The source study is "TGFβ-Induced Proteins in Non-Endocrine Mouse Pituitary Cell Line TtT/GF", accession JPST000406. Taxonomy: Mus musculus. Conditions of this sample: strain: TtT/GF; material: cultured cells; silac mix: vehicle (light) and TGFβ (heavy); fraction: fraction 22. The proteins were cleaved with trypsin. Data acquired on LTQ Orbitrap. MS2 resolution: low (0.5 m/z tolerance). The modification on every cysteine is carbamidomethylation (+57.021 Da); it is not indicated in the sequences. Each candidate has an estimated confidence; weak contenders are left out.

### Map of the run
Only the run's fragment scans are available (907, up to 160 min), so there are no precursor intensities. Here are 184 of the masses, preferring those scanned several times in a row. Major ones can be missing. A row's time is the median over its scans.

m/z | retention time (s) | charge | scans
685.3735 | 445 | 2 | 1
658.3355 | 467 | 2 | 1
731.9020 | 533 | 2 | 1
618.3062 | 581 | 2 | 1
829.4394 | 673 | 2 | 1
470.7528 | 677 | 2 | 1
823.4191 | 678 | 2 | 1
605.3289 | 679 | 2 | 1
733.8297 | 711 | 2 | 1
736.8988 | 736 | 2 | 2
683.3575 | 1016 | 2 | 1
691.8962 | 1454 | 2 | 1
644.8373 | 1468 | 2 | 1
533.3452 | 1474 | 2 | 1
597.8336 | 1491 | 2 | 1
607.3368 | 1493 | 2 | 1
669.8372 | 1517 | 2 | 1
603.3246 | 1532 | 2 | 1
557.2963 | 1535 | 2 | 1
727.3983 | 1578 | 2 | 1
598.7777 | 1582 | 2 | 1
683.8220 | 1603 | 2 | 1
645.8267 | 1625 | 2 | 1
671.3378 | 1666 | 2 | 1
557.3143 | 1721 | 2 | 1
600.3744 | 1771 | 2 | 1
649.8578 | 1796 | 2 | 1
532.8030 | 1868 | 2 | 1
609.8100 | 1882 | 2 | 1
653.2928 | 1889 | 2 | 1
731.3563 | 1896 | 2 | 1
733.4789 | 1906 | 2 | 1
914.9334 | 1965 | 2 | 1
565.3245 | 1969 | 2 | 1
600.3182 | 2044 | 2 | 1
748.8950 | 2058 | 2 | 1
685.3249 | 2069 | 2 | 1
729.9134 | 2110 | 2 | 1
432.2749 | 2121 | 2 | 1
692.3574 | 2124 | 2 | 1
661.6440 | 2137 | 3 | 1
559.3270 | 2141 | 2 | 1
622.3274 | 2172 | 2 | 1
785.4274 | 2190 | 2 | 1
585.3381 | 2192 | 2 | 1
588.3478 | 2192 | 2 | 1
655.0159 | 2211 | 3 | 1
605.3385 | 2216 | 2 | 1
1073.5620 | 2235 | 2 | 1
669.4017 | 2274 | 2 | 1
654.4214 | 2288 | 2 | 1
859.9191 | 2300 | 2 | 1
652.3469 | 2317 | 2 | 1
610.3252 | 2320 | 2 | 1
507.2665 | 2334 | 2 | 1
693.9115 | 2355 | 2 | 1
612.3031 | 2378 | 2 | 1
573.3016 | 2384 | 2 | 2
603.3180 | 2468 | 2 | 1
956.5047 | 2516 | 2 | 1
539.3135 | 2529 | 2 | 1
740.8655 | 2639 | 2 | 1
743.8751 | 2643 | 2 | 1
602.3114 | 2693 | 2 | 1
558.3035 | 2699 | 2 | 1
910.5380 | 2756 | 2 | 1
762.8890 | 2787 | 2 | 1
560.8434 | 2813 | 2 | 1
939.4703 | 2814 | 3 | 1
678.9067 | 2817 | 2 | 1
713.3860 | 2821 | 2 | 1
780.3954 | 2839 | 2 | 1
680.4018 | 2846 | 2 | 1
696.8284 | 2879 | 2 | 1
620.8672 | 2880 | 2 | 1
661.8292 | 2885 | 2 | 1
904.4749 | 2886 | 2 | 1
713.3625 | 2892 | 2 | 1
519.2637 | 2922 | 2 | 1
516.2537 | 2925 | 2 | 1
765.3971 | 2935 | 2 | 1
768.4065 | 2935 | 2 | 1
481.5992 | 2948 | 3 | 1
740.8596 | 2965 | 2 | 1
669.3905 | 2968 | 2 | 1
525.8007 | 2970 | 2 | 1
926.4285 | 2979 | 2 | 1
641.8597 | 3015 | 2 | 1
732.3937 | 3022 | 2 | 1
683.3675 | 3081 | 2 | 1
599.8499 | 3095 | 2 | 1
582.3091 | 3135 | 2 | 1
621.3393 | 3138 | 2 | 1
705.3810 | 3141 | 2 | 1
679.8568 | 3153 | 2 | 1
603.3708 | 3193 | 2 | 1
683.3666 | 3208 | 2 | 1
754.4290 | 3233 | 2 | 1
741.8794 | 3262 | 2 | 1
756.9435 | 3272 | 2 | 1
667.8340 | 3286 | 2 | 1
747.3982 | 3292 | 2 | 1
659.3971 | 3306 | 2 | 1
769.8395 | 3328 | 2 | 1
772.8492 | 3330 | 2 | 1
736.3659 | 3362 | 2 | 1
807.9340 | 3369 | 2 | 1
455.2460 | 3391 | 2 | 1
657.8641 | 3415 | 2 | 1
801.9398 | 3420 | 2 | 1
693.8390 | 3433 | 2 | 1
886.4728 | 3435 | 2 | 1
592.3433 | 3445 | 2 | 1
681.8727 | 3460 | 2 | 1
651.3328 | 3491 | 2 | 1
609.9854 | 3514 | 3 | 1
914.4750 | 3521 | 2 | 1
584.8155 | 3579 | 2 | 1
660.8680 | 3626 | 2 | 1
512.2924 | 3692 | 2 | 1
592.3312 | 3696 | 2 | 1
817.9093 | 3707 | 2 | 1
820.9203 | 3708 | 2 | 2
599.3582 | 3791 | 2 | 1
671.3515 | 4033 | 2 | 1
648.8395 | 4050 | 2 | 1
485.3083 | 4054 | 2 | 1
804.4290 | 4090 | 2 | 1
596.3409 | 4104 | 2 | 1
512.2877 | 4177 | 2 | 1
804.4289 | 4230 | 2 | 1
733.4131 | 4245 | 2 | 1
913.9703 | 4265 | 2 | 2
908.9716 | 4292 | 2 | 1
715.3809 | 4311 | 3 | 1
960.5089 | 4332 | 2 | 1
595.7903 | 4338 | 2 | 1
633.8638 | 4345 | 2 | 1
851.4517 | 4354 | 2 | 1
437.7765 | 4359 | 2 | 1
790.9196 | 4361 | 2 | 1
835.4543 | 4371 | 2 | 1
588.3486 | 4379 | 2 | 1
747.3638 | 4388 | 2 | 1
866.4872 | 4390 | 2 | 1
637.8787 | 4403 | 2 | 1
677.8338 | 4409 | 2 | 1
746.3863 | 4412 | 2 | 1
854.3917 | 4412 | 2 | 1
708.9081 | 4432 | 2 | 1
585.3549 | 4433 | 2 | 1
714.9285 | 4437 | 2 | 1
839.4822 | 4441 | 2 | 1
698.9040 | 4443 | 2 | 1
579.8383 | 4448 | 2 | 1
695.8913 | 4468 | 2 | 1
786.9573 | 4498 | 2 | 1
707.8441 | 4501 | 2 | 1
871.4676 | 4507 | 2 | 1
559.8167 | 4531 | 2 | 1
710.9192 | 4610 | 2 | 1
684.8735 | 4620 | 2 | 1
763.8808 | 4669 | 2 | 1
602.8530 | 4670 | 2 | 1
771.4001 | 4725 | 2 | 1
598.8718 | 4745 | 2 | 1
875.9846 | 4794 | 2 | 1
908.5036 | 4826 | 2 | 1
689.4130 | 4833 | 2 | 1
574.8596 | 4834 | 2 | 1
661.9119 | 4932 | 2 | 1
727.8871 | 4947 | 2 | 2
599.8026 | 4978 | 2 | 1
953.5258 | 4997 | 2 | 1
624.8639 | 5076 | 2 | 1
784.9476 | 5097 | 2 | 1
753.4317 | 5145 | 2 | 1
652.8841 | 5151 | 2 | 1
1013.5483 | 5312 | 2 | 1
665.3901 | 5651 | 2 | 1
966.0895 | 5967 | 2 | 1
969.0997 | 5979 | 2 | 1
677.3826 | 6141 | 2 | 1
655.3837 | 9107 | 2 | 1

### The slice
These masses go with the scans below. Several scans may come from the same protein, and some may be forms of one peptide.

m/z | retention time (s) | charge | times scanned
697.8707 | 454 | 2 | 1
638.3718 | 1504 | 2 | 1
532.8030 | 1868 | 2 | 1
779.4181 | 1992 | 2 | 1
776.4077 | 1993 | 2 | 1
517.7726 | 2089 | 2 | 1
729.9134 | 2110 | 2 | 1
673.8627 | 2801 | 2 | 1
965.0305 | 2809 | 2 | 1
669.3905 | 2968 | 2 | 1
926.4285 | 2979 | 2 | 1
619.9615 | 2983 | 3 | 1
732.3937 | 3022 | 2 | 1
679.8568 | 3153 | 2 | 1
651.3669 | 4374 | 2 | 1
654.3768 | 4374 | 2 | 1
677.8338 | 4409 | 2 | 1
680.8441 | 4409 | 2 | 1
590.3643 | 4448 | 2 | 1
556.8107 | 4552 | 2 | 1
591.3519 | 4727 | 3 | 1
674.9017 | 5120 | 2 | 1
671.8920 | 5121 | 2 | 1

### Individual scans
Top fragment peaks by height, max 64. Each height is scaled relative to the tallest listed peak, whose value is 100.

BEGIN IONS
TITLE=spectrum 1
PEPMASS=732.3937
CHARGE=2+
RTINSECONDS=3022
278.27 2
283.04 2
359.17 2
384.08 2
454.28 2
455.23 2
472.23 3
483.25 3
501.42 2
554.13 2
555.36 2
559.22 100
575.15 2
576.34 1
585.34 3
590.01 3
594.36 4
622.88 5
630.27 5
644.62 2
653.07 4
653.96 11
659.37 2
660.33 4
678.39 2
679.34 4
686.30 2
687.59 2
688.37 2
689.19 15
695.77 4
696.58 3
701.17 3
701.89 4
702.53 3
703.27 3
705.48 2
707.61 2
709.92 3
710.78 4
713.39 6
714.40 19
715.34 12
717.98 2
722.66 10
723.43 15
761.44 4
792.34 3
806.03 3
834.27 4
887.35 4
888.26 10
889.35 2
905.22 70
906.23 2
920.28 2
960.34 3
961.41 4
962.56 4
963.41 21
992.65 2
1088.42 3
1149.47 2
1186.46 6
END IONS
Candidate peptides:
  LYVAQQMAPPSPR(+6) 0.99
Fragment annotation:
559.22  y5
905.22  b8
723.43  parent-18^2+
888.26  b8-17
1186.46  b11
630.27  y6
834.27  b7
594.36  y11^2+
761.44  y7
887.35  b8-18
703.27  b6
1088.42  y10
906.23  b8 13C

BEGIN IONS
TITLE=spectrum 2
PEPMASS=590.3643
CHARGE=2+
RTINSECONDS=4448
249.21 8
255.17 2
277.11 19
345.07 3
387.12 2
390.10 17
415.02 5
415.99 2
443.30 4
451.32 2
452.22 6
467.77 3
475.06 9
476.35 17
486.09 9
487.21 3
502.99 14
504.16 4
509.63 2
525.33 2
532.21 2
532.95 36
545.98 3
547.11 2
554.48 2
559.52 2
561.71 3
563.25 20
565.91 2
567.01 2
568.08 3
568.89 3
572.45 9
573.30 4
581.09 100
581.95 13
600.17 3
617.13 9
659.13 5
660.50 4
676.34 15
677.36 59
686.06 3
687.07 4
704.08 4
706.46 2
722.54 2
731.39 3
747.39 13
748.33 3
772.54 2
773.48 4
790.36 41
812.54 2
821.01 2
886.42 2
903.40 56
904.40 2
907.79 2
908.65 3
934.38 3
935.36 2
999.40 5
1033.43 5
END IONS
Candidate peptides:
  LYLINSPVVR(+6) 0.99
Fragment annotation:
581.09  parent-18^2+
677.36  y6
903.40  y8
790.36  y7
563.25  y5
277.11  b2
390.10  b3
476.35  y4
676.34  a6
502.99  b4
475.06  a4
617.13  b5
249.21  a2
999.40  b9
504.16  b4 13C
600.17  b5-17
904.40  y8 13C
886.42  y8-17

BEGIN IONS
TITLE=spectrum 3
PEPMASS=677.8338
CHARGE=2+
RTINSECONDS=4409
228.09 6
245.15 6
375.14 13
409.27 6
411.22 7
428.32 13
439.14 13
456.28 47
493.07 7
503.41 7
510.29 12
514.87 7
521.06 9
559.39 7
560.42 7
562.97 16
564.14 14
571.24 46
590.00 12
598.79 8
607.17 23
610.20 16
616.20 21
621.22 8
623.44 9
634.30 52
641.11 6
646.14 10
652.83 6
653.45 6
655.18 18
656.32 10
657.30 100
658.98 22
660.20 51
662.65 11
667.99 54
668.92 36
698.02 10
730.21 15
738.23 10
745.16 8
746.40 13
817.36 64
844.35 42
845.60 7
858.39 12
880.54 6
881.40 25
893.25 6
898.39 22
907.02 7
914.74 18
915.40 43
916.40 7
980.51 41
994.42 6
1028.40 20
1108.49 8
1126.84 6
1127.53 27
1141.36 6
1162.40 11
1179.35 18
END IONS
Candidate peptides:
  INFYCPGSALGR 0.99
Fragment annotation:
657.30  y7
817.36  y8
980.51  y9
1127.53  y10
375.14  b3
510.29  a4
1162.40  b11-18
521.06  b4-17
621.22  y11^2+
503.41  y5
409.27  y8^2+
228.09  b2

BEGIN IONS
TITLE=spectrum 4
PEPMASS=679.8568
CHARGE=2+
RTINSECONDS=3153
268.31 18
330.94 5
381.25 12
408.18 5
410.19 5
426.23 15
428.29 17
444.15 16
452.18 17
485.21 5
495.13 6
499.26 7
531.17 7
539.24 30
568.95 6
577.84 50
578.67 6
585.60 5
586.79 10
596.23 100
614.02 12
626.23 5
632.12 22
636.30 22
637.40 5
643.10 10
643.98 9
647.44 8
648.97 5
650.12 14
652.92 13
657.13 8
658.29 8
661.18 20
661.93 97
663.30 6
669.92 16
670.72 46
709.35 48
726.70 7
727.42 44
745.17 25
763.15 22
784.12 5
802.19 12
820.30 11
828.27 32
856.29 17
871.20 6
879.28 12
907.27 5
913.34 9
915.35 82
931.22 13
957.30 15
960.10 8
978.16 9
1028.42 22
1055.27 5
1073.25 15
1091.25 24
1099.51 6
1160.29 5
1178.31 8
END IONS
Candidate peptides:
  TSAALSTMGSAISR(+6) 0.99
Fragment annotation:
596.23  y6
915.35  y9
670.72  parent-18^2+
727.42  y7
828.27  y8
539.24  y5
745.17  b8-18
632.12  b7
763.15  b8
1028.42  y10
452.18  y4
444.15  b5
426.23  b5-18
802.19  b9-18
381.25  y3
879.28  a10
820.30  b9
1178.31  b13
531.17  b6
1099.51  y11
907.27  b10
330.94  b4

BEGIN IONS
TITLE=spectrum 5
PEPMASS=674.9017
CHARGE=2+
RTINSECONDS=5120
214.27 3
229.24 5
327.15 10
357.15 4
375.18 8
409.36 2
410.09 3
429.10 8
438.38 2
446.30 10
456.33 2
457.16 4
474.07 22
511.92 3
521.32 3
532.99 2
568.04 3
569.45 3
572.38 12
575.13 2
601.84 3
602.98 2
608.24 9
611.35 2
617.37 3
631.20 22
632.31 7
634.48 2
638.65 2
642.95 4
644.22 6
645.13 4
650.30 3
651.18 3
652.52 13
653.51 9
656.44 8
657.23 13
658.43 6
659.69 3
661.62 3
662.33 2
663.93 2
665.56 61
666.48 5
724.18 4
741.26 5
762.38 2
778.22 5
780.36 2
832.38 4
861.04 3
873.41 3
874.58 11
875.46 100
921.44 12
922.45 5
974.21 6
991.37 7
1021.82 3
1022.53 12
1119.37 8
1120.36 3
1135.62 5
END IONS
Candidate peptides:
  VNLFPGLSPSALK(+6) 0.98
Fragment annotation:
875.46  y9
665.56  parent-18^2+
474.07  b4
1022.53  y10
327.15  b3
446.30  a4
608.24  y6
1135.62  y11
457.16  b4-17
521.32  y5
611.35  b6-17
456.33  b4-18

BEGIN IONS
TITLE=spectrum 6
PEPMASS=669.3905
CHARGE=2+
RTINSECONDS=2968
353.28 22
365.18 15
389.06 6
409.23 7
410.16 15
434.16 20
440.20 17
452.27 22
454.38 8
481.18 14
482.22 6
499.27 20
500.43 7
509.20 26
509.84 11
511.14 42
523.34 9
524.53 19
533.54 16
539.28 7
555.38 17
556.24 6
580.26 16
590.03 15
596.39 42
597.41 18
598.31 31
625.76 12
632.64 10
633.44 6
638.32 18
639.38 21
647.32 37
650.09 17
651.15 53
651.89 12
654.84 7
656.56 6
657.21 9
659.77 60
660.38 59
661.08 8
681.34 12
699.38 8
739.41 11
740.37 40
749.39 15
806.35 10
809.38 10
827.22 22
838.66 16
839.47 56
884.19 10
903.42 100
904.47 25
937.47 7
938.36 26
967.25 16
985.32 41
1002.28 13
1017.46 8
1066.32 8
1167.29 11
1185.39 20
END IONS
Candidate peptides:
  GTIQVVTQGTSLK(+6) 0.99
Fragment annotation:
660.38  parent-18^2+
839.47  y8
511.14  y5
985.32  b10
740.37  y7
598.31  b6
938.36  y9
827.22  b8
353.28  y3
639.38  y6
499.27  b5
580.26  b6-18
481.18  b5-18
681.34  b7-18
809.38  b8-18
454.38  y4
699.38  b7
500.43  b5 13C

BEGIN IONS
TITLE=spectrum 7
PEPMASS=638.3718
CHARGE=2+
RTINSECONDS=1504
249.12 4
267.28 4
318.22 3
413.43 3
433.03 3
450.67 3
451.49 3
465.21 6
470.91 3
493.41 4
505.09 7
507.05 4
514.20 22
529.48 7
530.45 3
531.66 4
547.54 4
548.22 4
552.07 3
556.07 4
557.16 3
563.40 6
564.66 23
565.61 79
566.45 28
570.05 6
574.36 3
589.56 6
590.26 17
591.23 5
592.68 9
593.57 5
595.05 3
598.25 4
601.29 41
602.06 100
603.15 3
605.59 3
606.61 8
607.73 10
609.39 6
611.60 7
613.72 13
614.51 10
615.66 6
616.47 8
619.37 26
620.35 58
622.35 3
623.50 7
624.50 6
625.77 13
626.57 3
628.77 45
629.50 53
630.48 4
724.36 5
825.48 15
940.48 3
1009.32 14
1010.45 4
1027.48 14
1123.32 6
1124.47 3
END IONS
Candidate peptides:
  FTSDTK(+6)PIINK(+6) 0.99
Fragment annotation:
629.50  parent-18^2+
564.66  y10^2+
514.20  y9^2+
590.26  y5
825.48  y7
1027.48  y9
1009.32  b9
724.36  y6
591.23  y5 13C
493.41  y4
940.48  y8
552.07  b5
433.03  b4-18

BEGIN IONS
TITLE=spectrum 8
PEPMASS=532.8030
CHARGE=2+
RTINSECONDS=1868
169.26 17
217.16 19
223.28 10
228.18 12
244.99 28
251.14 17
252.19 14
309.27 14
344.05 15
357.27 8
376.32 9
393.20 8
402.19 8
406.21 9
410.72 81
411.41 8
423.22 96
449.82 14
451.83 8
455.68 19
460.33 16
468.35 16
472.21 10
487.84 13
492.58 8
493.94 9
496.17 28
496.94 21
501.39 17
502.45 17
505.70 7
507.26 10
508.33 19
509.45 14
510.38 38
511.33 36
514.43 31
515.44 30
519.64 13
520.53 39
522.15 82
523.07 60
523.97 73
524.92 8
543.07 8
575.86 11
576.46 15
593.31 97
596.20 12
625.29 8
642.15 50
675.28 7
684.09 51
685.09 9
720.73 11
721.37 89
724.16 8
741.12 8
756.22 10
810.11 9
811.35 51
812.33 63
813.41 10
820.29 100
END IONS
Candidate peptides:
  LMVQAVNQR(+6) 0.99
Fragment annotation:
820.29  y7
593.31  y5
423.22  y3
721.37  y6
522.15  y4
410.72  y7^2+
523.97  parent-18^2+
642.15  b6
244.99  b2
344.05  b3
472.21  b4
756.22  b7
543.07  b5
625.29  b6-17

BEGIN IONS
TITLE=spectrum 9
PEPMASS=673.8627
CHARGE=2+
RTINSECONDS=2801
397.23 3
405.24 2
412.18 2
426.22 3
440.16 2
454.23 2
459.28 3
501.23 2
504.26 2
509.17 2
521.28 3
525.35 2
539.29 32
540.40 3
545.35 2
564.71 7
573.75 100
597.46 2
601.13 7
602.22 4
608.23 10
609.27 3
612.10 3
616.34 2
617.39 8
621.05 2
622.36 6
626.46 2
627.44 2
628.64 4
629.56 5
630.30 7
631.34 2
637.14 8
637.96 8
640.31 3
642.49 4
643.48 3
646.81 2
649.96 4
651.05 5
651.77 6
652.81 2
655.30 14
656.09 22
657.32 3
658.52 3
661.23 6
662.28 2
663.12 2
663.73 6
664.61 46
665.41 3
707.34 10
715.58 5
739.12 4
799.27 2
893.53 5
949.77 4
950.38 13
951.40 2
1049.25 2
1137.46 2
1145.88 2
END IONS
Candidate peptides:
  LSPVGWVSSSHGK(+6) 0.99
Fragment annotation:
573.75  y11^2+
664.61  parent-18^2+
950.38  y9
707.34  y7
608.23  y6
622.36  b6-18
893.53  y8
521.28  y5
640.31  b6
609.27  y6 13C
397.23  b4
426.22  a5
504.26  y5-17
951.40  y9 13C

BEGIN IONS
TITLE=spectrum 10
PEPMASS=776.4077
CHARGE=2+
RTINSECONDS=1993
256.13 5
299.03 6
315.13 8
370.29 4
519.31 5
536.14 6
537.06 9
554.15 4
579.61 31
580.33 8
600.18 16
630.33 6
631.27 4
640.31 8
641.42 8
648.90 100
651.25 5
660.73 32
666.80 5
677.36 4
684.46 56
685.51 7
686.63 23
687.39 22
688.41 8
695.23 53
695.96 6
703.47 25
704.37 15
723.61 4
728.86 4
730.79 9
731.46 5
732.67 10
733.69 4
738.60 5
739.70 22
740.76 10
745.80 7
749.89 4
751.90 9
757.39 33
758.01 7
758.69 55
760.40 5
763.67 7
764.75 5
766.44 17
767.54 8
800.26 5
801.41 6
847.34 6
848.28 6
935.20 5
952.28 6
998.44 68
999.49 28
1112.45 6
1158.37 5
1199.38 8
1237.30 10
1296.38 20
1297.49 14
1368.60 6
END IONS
Candidate peptides:
  SPAPSNPTLSPSTPAK 0.99
Fragment annotation:
648.90  y13^2+
998.44  y10
684.46  y14^2+
999.49  y10 13C
1296.38  y13
600.18  y6
1297.49  y13 13C
732.67  y15^2+
1237.30  b13
537.06  b6-17
315.13  y3
1199.38  y12
847.34  b9-18
536.14  b6-18
952.28  b10
1112.45  y11
256.13  b3
935.20  b10-17
800.26  y8
651.25  b7
554.15  b6

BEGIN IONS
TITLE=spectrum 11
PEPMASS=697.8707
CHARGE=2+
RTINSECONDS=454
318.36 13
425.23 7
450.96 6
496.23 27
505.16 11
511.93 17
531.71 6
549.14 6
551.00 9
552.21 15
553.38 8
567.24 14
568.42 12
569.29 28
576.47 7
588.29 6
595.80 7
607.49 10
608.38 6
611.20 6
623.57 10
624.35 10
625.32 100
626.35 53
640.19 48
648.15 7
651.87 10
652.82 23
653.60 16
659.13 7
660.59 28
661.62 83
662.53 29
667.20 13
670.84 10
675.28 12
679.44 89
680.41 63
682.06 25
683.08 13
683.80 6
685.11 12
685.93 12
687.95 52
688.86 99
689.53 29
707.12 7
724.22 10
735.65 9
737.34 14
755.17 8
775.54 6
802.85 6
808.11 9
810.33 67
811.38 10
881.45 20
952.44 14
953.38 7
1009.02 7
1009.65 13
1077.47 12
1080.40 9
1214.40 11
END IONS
Candidate peptides:
  AATAAGAAGLAGGHHR(+6) 0.99
Fragment annotation:
688.86  parent-18^2+
810.33  y8
640.19  y6
569.29  y5
496.23  b7-18
881.45  y9
552.21  y5-17
952.44  y10
737.34  b10-18
567.24  b8-18
1009.65  y11
318.36  y2
1077.47  b14
1214.40  b15
505.16  y11^2+
811.38  y8 13C
1080.40  y12
755.17  b10
953.38  y10 13C
576.47  y13^2+
425.23  b6-18

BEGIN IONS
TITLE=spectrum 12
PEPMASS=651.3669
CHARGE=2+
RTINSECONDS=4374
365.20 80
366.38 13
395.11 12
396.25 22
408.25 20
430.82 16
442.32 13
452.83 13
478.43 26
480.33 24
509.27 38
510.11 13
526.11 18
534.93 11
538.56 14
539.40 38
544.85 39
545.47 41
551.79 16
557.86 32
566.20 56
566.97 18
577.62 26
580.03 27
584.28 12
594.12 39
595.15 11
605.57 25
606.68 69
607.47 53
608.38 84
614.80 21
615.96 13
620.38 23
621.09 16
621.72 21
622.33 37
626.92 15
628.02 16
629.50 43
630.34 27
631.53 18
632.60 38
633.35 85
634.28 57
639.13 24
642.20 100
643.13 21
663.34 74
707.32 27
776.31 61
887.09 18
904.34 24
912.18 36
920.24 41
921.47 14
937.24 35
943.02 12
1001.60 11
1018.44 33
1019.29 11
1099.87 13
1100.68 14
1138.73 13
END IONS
Candidate peptides:
  VALNQIGQISMK 0.99
Fragment annotation:
642.20  parent-18^2+
365.20  y3
663.34  y6
776.31  y7
566.20  y10^2+
509.27  b5-17
1018.44  y9
478.43  y4
904.34  y8
526.11  b5
510.11  b5-17 13C
452.83  y8^2+
366.38  y3 13C
1019.29  y9 13C

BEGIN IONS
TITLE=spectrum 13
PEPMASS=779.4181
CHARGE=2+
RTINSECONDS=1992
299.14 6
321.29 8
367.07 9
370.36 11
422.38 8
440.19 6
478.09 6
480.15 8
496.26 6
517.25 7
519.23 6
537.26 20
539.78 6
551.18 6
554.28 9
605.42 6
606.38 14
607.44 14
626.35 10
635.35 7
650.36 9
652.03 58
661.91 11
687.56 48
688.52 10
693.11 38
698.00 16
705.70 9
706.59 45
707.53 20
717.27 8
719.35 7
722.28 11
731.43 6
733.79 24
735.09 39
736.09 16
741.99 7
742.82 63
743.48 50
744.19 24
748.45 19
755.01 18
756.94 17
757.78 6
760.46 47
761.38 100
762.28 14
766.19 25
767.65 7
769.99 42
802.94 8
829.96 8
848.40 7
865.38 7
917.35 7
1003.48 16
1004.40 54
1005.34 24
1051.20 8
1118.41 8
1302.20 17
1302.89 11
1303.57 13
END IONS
Relative to scan 10, this peptide measures about 6.02 Da heavier. The peaks in common include scan 10's b6. Shifted by that mass, divided by the ion's charge: that scan's y3 to 321.29, y6 to 606.38, y10 to 1004.40, y13^2+ to 652.03, y14^2+ to 687.56.
Candidate peptides:
  SPAPSNPTLSPSTPAK(+6) 0.99
Fragment annotation:
652.03  y13^2+
1004.40  y10
687.56  y14^2+
769.99  parent-18^2+
693.11  y7
1005.34  y10 13C
537.26  b6-17
606.38  y6
554.28  b6
1118.41  y11 or b12-18
321.29  y3
848.40  b9-17
865.38  b9
440.19  b5

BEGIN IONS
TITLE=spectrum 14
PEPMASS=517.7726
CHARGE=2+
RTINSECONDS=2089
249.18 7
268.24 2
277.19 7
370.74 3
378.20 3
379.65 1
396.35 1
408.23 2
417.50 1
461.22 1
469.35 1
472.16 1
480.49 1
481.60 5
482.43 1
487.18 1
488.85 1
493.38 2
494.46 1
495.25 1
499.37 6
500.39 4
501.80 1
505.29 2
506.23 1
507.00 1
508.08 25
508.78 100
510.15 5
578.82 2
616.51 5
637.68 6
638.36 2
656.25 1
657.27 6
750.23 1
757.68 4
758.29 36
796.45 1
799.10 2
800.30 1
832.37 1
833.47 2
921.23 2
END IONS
Candidate peptides:
  IYTFNQSR(+6) 0.99
Fragment annotation:
508.78  parent-18^2+
758.29  y6
277.19  b2
249.18  a2
657.27  y5
510.15  y4
370.74  y6-18^2+
493.38  y4-17

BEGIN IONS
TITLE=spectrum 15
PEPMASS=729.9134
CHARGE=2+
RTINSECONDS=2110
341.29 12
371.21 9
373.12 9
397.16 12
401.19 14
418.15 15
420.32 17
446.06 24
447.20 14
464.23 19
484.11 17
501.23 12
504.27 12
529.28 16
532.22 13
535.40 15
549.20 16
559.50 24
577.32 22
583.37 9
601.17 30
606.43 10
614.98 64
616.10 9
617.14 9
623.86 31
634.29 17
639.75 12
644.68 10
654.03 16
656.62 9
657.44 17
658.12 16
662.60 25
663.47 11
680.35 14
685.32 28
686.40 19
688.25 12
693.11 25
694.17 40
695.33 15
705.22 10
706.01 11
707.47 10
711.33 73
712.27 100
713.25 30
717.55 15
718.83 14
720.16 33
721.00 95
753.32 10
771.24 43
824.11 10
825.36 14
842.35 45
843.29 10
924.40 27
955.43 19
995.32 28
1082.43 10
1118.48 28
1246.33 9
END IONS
Candidate peptides:
  VIQYLAHVASSHK(+6) 0.99
Fragment annotation:
721.00  parent-18^2+
842.35  y8
771.24  y7
623.86  y11^2+
1118.48  y10
924.40  b8
955.43  y9
464.23  y4
634.29  y6
680.35  y12^2+
825.36  b7
504.27  b4
688.25  b6
1082.43  b10
753.32  y7-18
843.29  y8 13C
617.14  b5 or y6-17

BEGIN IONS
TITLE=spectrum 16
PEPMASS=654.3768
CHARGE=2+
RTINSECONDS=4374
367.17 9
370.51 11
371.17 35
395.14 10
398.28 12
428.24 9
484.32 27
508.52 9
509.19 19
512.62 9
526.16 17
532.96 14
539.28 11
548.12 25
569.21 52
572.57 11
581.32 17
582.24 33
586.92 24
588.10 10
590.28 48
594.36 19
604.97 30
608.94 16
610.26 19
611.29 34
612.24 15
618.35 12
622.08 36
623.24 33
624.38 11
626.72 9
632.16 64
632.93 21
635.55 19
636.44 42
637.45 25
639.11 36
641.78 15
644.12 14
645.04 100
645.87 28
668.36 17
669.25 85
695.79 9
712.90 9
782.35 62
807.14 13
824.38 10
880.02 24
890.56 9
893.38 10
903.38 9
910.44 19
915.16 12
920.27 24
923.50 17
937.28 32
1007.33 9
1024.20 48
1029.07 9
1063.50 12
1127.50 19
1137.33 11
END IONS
Compared with scan 12, this peptide measures about 6.02 Da heavier. Recurring here: scan 12's b5. Moved by the same mass: scan 12's y3 to 371.17, y6 to 669.25, y7 to 782.35, y8 to 910.44, y9 to 1024.20.
Candidate peptides:
  VALNQIGQISMK(+6) 0.99
Fragment annotation:
645.04  parent-18^2+
669.25  y6
782.35  y7
569.21  y10^2+
1024.20  y9
639.11  b6
371.17  y3
937.28  b9
604.97  y11^2+
920.27  b9-17
910.44  y8
509.19  b5-17
526.16  b5
1137.33  y10 or b11-18
824.38  b8
512.62  y9^2+
1007.33  b10-17 or y9-17

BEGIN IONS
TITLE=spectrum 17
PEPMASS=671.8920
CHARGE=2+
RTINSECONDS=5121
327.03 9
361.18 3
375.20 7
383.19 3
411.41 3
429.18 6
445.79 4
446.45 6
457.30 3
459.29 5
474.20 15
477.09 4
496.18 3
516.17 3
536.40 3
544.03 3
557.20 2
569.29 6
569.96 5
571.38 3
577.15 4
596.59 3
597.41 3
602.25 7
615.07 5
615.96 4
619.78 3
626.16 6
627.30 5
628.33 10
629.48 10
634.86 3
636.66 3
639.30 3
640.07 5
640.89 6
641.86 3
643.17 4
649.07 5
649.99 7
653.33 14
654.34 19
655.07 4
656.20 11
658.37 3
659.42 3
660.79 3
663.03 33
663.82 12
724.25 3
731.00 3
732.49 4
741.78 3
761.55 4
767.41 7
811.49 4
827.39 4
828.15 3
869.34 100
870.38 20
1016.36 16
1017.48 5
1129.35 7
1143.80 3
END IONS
Compared with scan 5, this peptide measures about 6.02 Da lighter. Recurring here: scan 5's b3 and b4. Shifted by that mass: scan 5's y6 to 602.25, y9 to 869.34, y10 to 1016.36.
Candidate peptides:
  VNLFPGLSPSALK 0.99
Fragment annotation:
869.34  y9
663.03  parent-18^2+
870.38  y9 13C
1016.36  y10
474.20  b4
628.33  b6
327.03  b3
602.25  y6
1017.48  y10 13C
724.25  b7-17

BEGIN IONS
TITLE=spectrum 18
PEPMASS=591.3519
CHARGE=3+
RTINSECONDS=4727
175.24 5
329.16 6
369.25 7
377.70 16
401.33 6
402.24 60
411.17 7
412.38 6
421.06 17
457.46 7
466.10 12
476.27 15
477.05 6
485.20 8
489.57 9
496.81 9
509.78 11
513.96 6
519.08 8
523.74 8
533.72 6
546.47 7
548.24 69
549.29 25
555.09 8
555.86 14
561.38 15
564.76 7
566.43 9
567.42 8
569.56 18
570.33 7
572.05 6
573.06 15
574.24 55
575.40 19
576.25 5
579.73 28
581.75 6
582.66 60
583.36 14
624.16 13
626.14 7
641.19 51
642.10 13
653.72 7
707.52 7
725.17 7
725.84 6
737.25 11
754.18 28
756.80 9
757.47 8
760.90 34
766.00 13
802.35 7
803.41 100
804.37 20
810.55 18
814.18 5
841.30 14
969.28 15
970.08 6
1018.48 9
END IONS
Candidate peptides:
  LQVSNVLSQPLAQAAVK(+6) 0.90
Fragment annotation:
803.41  y8
402.24  y8^2+
641.19  b6
760.90  b15^2+
754.18  b7
804.37  y8 13C
810.55  b16^2+
421.06  b8^2+
377.70  b7^2+
476.27  b9-18^2+
969.28  b9
841.30  b8
624.16  b6-17
766.00  y15^2+
642.10  b6 13C
466.10  y9^2+
737.25  b7-17
509.78  y10^2+
756.80  y15-18^2+
566.43  y11^2+
1018.48  y10
485.20  b9^2+
725.17  b14^2+
411.17  b4-17
533.72  b10^2+
970.08  b9 13C

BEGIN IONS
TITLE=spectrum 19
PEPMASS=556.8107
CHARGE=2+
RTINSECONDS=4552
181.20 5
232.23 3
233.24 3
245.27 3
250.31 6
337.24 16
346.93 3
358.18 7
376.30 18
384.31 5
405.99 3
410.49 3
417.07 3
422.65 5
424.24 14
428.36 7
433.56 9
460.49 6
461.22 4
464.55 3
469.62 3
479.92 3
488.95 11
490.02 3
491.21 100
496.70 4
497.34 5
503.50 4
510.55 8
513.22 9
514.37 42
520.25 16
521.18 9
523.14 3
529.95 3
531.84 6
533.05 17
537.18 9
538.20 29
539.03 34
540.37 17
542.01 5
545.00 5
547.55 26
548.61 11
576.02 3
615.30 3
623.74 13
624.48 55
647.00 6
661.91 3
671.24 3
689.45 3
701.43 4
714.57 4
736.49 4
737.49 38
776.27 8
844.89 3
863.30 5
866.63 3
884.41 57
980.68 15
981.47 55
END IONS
Candidate peptides:
  MPFLSISSPK(+6) 0.99
Fragment annotation:
491.21  y9^2+
884.41  y8
624.48  y6
981.47  y9
737.49  y7
547.55  parent-18^2+
376.30  b3
337.24  y3
520.25  y5-17
424.24  y4
488.95  b4
537.18  y5
776.27  b7
358.18  b3-18
250.31  y2
863.30  b8
461.22  a4
490.02  b4 13C
671.24  b6-18
689.45  b6

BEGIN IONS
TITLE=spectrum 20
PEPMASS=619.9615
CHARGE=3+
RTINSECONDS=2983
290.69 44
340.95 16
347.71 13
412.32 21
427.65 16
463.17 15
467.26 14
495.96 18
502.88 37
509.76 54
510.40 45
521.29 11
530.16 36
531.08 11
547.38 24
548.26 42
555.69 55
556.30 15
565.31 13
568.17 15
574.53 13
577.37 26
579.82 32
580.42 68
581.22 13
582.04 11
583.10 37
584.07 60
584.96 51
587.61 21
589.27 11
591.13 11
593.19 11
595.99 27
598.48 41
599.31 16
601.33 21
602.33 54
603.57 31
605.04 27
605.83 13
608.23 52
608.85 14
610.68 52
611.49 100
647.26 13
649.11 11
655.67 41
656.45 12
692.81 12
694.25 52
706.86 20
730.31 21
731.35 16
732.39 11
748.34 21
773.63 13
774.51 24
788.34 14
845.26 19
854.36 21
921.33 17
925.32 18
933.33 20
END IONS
Candidate peptides:
  SPYTVTVGQACNPAACR(+6) 0.99
Fragment annotation:
580.42  y5
555.69  y10^2+
694.25  y6
290.69  y5^2+
548.26  b5
655.67  y12^2+
502.88  b10^2+
583.10  b11^2+
748.34  b7
412.32  y3
854.36  y7
730.31  b7-18
933.33  b9
925.32  y8
340.95  y2
463.17  y8^2+
467.26  b9^2+

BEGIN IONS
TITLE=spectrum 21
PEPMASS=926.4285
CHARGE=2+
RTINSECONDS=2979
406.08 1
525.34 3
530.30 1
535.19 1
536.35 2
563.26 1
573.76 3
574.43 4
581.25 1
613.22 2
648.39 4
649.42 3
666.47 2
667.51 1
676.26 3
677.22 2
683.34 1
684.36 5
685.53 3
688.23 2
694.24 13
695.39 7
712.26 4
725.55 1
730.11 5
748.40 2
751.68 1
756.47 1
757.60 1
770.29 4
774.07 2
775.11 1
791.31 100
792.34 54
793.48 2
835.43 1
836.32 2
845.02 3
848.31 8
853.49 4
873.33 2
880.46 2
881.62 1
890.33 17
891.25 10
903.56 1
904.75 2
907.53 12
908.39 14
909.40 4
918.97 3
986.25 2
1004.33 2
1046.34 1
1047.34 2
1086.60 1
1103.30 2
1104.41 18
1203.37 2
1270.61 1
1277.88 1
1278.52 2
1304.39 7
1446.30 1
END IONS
Relative to scan 20, the neutral mass is about 6.02 Da lighter. The peaks in common include that scan's b7. Shifted by that mass: that scan's y5 to 574.43, y7 to 848.31.
Candidate peptides:
  SPYTVTVGQACNPAACR 0.99
Fragment annotation:
1104.41  y10
848.31  y7
1304.39  y12
574.43  y5
748.40  b7
1203.37  y11
1047.34  y9

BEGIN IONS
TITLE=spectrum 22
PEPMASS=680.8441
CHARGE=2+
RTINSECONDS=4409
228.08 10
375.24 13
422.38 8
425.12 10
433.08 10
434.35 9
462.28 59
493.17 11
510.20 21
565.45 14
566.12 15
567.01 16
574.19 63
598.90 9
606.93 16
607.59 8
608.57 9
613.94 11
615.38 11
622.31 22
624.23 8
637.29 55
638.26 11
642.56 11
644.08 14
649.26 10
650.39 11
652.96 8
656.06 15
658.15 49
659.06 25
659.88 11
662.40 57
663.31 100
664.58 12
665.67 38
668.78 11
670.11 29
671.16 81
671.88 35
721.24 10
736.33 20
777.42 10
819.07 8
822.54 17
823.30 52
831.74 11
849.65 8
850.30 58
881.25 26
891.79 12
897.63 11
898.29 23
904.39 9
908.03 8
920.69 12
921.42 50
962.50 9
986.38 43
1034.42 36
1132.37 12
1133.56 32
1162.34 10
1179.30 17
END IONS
Against scan 3, this peptide measures about 6.02 Da heavier. Shared peaks include that scan's b2 and b3. Moved by the same mass, divided by the ion's charge: that scan's y7 to 663.31, y8 to 823.30, y9 to 986.38, y10 to 1133.56, y11^2+ to 624.23.
Candidate peptides:
  INFYCPGSALGR(+6) 0.99
Fragment annotation:
663.31  y7
823.30  y8
921.42  b8-18
986.38  y9
671.88  parent-18^2+
1133.56  y10
670.11  a5
510.20  a4
566.12  y6
375.24  b3
1162.34  b11-18
228.08  b2
422.38  y4
624.23  y11^2+

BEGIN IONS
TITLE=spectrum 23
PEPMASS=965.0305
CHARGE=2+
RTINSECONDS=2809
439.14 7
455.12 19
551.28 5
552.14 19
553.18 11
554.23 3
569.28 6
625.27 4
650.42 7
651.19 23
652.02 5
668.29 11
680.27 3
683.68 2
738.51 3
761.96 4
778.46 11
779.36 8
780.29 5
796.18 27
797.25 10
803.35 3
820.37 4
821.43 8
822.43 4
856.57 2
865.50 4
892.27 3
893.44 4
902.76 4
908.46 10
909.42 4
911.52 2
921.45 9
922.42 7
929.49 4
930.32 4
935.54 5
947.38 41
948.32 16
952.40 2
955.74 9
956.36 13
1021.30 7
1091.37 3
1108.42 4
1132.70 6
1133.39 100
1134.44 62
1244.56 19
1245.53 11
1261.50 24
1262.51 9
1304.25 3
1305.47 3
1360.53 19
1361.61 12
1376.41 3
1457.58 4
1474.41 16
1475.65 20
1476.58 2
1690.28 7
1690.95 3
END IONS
Candidate peptides: none found

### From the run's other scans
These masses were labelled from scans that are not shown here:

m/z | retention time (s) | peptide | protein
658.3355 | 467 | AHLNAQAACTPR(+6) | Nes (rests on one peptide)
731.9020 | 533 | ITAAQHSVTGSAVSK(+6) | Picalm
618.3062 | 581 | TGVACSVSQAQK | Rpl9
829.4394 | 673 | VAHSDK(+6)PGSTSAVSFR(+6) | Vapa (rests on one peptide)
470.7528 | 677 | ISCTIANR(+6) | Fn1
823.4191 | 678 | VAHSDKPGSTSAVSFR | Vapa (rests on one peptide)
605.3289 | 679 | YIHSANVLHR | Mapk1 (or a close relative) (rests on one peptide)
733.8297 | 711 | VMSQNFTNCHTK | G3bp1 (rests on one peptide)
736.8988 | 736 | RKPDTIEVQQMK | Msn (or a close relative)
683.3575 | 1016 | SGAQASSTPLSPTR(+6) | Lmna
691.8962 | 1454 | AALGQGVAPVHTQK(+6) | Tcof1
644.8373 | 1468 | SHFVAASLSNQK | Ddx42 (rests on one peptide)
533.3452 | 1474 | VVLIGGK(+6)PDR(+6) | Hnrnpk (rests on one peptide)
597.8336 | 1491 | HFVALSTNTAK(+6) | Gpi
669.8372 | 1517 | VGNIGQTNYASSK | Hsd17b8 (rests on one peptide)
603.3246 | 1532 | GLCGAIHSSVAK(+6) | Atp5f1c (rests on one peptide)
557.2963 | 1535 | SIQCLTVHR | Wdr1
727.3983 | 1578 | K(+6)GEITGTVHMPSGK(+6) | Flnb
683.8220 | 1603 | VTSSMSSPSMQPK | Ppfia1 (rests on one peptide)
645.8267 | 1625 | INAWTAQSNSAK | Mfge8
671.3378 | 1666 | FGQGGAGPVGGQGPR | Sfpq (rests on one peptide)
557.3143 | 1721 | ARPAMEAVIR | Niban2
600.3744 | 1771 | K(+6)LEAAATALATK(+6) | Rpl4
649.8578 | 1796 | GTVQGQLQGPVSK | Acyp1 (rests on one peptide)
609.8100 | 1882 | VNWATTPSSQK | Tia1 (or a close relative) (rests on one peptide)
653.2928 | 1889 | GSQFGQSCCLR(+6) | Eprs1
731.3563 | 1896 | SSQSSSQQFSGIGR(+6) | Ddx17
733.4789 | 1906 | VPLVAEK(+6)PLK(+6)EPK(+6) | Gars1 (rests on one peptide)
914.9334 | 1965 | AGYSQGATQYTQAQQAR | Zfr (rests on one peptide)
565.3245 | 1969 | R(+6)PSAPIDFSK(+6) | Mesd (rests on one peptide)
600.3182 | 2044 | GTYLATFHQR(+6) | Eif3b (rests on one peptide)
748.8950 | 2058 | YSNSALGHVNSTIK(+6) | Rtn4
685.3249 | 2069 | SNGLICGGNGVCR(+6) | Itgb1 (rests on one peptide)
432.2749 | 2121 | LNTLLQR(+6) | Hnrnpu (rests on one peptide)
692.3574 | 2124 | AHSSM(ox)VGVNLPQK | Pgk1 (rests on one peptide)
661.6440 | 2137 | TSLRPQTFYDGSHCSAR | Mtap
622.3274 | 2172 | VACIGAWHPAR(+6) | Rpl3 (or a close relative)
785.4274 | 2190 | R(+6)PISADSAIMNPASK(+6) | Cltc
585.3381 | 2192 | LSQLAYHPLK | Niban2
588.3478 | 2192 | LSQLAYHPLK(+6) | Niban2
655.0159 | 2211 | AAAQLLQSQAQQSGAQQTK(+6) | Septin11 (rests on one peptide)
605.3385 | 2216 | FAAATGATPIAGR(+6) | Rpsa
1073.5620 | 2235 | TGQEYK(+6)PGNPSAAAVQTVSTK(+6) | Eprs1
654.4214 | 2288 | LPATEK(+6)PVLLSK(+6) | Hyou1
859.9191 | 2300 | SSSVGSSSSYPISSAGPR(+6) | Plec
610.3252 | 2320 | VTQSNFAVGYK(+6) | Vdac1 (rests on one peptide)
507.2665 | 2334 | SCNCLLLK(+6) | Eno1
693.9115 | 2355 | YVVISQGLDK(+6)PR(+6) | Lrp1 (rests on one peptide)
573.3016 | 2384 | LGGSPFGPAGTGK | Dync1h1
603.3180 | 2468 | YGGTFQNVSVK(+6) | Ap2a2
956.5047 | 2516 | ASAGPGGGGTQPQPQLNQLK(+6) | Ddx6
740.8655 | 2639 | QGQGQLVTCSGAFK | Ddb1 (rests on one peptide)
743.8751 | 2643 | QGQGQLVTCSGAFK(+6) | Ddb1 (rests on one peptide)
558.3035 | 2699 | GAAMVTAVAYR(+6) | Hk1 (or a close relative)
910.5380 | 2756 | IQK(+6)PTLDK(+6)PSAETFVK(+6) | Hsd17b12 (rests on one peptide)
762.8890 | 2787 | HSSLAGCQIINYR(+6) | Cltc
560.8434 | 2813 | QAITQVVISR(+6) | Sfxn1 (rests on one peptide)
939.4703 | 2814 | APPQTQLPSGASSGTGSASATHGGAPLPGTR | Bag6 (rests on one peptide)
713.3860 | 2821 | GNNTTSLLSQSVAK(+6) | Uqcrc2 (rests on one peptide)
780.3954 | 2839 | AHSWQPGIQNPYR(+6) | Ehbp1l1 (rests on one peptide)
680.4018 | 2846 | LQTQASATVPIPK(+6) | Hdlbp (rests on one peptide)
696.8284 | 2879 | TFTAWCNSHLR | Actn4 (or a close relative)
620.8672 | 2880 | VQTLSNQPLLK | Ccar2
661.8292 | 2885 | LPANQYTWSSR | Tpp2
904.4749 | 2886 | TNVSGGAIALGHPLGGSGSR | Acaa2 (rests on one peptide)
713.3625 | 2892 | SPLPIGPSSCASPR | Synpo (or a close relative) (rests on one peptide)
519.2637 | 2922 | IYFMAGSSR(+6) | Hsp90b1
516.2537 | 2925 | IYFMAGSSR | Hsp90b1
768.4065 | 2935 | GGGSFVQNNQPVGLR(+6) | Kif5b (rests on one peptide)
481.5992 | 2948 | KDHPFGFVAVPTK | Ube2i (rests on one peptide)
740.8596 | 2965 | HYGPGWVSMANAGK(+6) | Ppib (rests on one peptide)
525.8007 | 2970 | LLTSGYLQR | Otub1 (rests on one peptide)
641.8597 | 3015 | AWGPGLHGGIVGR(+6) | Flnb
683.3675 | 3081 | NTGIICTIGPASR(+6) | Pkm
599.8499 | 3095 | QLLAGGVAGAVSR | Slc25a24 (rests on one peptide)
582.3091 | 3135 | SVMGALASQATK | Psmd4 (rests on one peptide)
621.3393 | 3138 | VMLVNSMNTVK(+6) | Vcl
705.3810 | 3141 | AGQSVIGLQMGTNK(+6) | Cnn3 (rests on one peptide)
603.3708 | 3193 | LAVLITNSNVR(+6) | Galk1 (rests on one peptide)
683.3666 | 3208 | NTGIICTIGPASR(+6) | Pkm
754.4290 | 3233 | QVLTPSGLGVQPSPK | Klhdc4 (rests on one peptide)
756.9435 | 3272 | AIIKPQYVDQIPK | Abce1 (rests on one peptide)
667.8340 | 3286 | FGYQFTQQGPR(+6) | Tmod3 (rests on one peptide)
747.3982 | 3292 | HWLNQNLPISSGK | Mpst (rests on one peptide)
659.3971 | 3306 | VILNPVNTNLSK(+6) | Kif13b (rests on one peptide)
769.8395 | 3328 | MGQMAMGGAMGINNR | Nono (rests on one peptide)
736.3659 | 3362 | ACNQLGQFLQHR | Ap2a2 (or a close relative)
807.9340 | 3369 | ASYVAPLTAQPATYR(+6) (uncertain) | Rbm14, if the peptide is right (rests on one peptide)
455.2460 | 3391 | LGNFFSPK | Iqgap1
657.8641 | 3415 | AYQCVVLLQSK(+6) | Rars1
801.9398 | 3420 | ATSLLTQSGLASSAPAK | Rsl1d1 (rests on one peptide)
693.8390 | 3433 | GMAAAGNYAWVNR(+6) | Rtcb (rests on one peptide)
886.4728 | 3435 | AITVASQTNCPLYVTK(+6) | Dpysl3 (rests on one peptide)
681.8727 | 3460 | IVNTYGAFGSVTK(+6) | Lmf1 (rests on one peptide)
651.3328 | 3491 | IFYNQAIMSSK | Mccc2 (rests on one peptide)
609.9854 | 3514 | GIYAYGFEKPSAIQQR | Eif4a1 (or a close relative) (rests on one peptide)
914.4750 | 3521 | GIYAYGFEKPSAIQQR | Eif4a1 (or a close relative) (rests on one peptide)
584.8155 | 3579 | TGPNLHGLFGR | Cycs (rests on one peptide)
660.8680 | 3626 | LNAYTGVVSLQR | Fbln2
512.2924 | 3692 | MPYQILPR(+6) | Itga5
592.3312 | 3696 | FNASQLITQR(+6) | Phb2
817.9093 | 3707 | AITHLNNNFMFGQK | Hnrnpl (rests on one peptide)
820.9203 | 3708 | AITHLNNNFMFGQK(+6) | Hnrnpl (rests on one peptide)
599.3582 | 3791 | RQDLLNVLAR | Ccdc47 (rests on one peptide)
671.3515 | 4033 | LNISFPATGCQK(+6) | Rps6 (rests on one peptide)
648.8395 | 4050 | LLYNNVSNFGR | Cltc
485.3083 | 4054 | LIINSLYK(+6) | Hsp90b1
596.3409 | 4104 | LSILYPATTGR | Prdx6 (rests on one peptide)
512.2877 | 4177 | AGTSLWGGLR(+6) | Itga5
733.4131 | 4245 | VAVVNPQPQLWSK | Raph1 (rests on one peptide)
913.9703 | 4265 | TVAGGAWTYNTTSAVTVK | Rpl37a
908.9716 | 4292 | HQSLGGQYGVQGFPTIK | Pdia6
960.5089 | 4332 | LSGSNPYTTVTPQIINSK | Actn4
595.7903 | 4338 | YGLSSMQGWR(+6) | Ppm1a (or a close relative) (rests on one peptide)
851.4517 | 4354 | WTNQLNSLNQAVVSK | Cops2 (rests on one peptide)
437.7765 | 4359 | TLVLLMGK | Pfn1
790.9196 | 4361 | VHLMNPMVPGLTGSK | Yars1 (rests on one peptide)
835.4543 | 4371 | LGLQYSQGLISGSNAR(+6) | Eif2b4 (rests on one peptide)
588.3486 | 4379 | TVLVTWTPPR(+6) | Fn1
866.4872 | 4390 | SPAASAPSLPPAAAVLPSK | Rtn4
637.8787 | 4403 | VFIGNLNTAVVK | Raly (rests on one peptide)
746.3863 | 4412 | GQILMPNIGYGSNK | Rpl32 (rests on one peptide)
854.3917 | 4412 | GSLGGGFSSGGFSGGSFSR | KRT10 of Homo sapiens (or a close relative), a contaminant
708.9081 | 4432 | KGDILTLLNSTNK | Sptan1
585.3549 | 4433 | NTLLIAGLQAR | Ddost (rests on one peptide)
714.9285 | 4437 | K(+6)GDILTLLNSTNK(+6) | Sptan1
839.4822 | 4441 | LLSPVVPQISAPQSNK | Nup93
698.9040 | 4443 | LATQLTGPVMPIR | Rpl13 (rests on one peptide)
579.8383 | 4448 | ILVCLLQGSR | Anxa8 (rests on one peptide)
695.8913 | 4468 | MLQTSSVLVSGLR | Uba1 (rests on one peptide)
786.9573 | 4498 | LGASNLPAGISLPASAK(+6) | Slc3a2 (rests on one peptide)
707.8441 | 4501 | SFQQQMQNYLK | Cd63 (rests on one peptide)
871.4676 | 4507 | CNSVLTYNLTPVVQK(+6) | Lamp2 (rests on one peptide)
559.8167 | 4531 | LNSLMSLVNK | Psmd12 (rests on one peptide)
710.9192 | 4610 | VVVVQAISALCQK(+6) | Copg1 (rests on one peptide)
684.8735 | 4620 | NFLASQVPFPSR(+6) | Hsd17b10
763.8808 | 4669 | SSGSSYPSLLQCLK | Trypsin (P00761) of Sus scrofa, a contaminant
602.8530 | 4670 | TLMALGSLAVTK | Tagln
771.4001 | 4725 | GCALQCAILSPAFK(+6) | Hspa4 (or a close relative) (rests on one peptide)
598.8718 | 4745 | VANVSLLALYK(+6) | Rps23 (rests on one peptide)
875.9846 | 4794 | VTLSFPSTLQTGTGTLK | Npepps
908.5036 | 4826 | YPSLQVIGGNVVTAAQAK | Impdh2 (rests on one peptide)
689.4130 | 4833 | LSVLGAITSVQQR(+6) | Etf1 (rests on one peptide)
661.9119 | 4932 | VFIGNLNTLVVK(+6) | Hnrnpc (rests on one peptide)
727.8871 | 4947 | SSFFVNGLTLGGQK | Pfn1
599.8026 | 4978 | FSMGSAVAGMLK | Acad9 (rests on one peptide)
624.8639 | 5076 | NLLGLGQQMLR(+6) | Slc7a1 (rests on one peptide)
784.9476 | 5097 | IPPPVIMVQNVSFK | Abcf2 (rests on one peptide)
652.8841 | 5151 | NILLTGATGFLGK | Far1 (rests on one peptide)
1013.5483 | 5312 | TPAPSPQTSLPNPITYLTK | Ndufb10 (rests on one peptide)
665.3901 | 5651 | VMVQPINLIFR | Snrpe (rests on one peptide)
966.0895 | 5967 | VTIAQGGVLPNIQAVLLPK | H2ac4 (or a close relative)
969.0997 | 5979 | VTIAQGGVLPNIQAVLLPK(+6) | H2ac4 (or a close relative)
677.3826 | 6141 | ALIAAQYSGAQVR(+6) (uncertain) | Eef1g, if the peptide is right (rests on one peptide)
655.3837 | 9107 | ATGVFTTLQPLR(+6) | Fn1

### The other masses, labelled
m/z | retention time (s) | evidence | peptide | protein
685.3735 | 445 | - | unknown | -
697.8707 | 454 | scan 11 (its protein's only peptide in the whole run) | AATAAGAAGLAGGHHR(+6) | Gtf2e1 (rests on one peptide)
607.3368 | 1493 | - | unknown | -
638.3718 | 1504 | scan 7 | FTSDTK(+6)PIINK(+6) | Nup93
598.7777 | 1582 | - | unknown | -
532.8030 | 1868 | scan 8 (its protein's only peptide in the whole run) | LMVQAVNQR(+6) | Palld (rests on one peptide)
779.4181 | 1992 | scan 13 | SPAPSNPTLSPSTPAK(+6) | Mybbp1a
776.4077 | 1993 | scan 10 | SPAPSNPTLSPSTPAK | Mybbp1a
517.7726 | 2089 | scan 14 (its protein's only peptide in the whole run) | IYTFNQSR(+6) | Ugp2 (rests on one peptide)
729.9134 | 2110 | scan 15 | VIQYLAHVASSHK(+6) | Myh9 (or a close relative)
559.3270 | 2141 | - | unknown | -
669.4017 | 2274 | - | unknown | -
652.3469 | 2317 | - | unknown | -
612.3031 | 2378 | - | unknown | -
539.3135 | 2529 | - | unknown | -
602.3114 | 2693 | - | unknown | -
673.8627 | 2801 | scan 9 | LSPVGWVSSSHGK(+6) | Cdc42ep1
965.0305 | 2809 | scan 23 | unknown | -
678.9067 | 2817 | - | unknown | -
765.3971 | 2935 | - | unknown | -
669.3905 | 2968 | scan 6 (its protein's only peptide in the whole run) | GTIQVVTQGTSLK(+6) | Phgdh (rests on one peptide)
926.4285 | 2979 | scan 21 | SPYTVTVGQACNPAACR | Flna
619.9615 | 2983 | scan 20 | SPYTVTVGQACNPAACR(+6) | Flna
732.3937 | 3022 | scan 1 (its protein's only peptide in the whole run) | LYVAQQMAPPSPR(+6) | Rbms2 (rests on one peptide)
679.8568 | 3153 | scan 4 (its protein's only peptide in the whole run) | TSAALSTMGSAISR(+6) | Tpd52l2 (rests on one peptide)
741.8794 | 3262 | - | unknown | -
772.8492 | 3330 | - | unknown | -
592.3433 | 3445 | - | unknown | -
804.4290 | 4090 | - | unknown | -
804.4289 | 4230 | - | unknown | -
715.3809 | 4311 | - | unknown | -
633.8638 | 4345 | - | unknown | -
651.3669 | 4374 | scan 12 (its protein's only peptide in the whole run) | VALNQIGQISMK | Mrrf (rests on one peptide)
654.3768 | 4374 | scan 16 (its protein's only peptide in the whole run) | VALNQIGQISMK(+6) | Mrrf (rests on one peptide)
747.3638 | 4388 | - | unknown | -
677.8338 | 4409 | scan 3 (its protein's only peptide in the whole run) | INFYCPGSALGR | Supt16h (rests on one peptide)
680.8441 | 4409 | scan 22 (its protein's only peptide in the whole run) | INFYCPGSALGR(+6) | Supt16h (rests on one peptide)
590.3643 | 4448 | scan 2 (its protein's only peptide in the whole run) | LYLINSPVVR(+6) | Iars1 (rests on one peptide)
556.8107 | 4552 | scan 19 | MPFLSISSPK(+6) | Ahnak
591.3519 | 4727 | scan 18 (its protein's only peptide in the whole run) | LQVSNVLSQPLAQAAVK(+6) | Rpn2 (rests on one peptide)
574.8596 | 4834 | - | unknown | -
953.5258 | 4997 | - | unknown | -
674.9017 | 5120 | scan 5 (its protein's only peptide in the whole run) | VNLFPGLSPSALK(+6) | Tnks1bp1 (rests on one peptide)
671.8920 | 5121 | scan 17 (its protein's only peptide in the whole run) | VNLFPGLSPSALK | Tnks1bp1 (rests on one peptide)
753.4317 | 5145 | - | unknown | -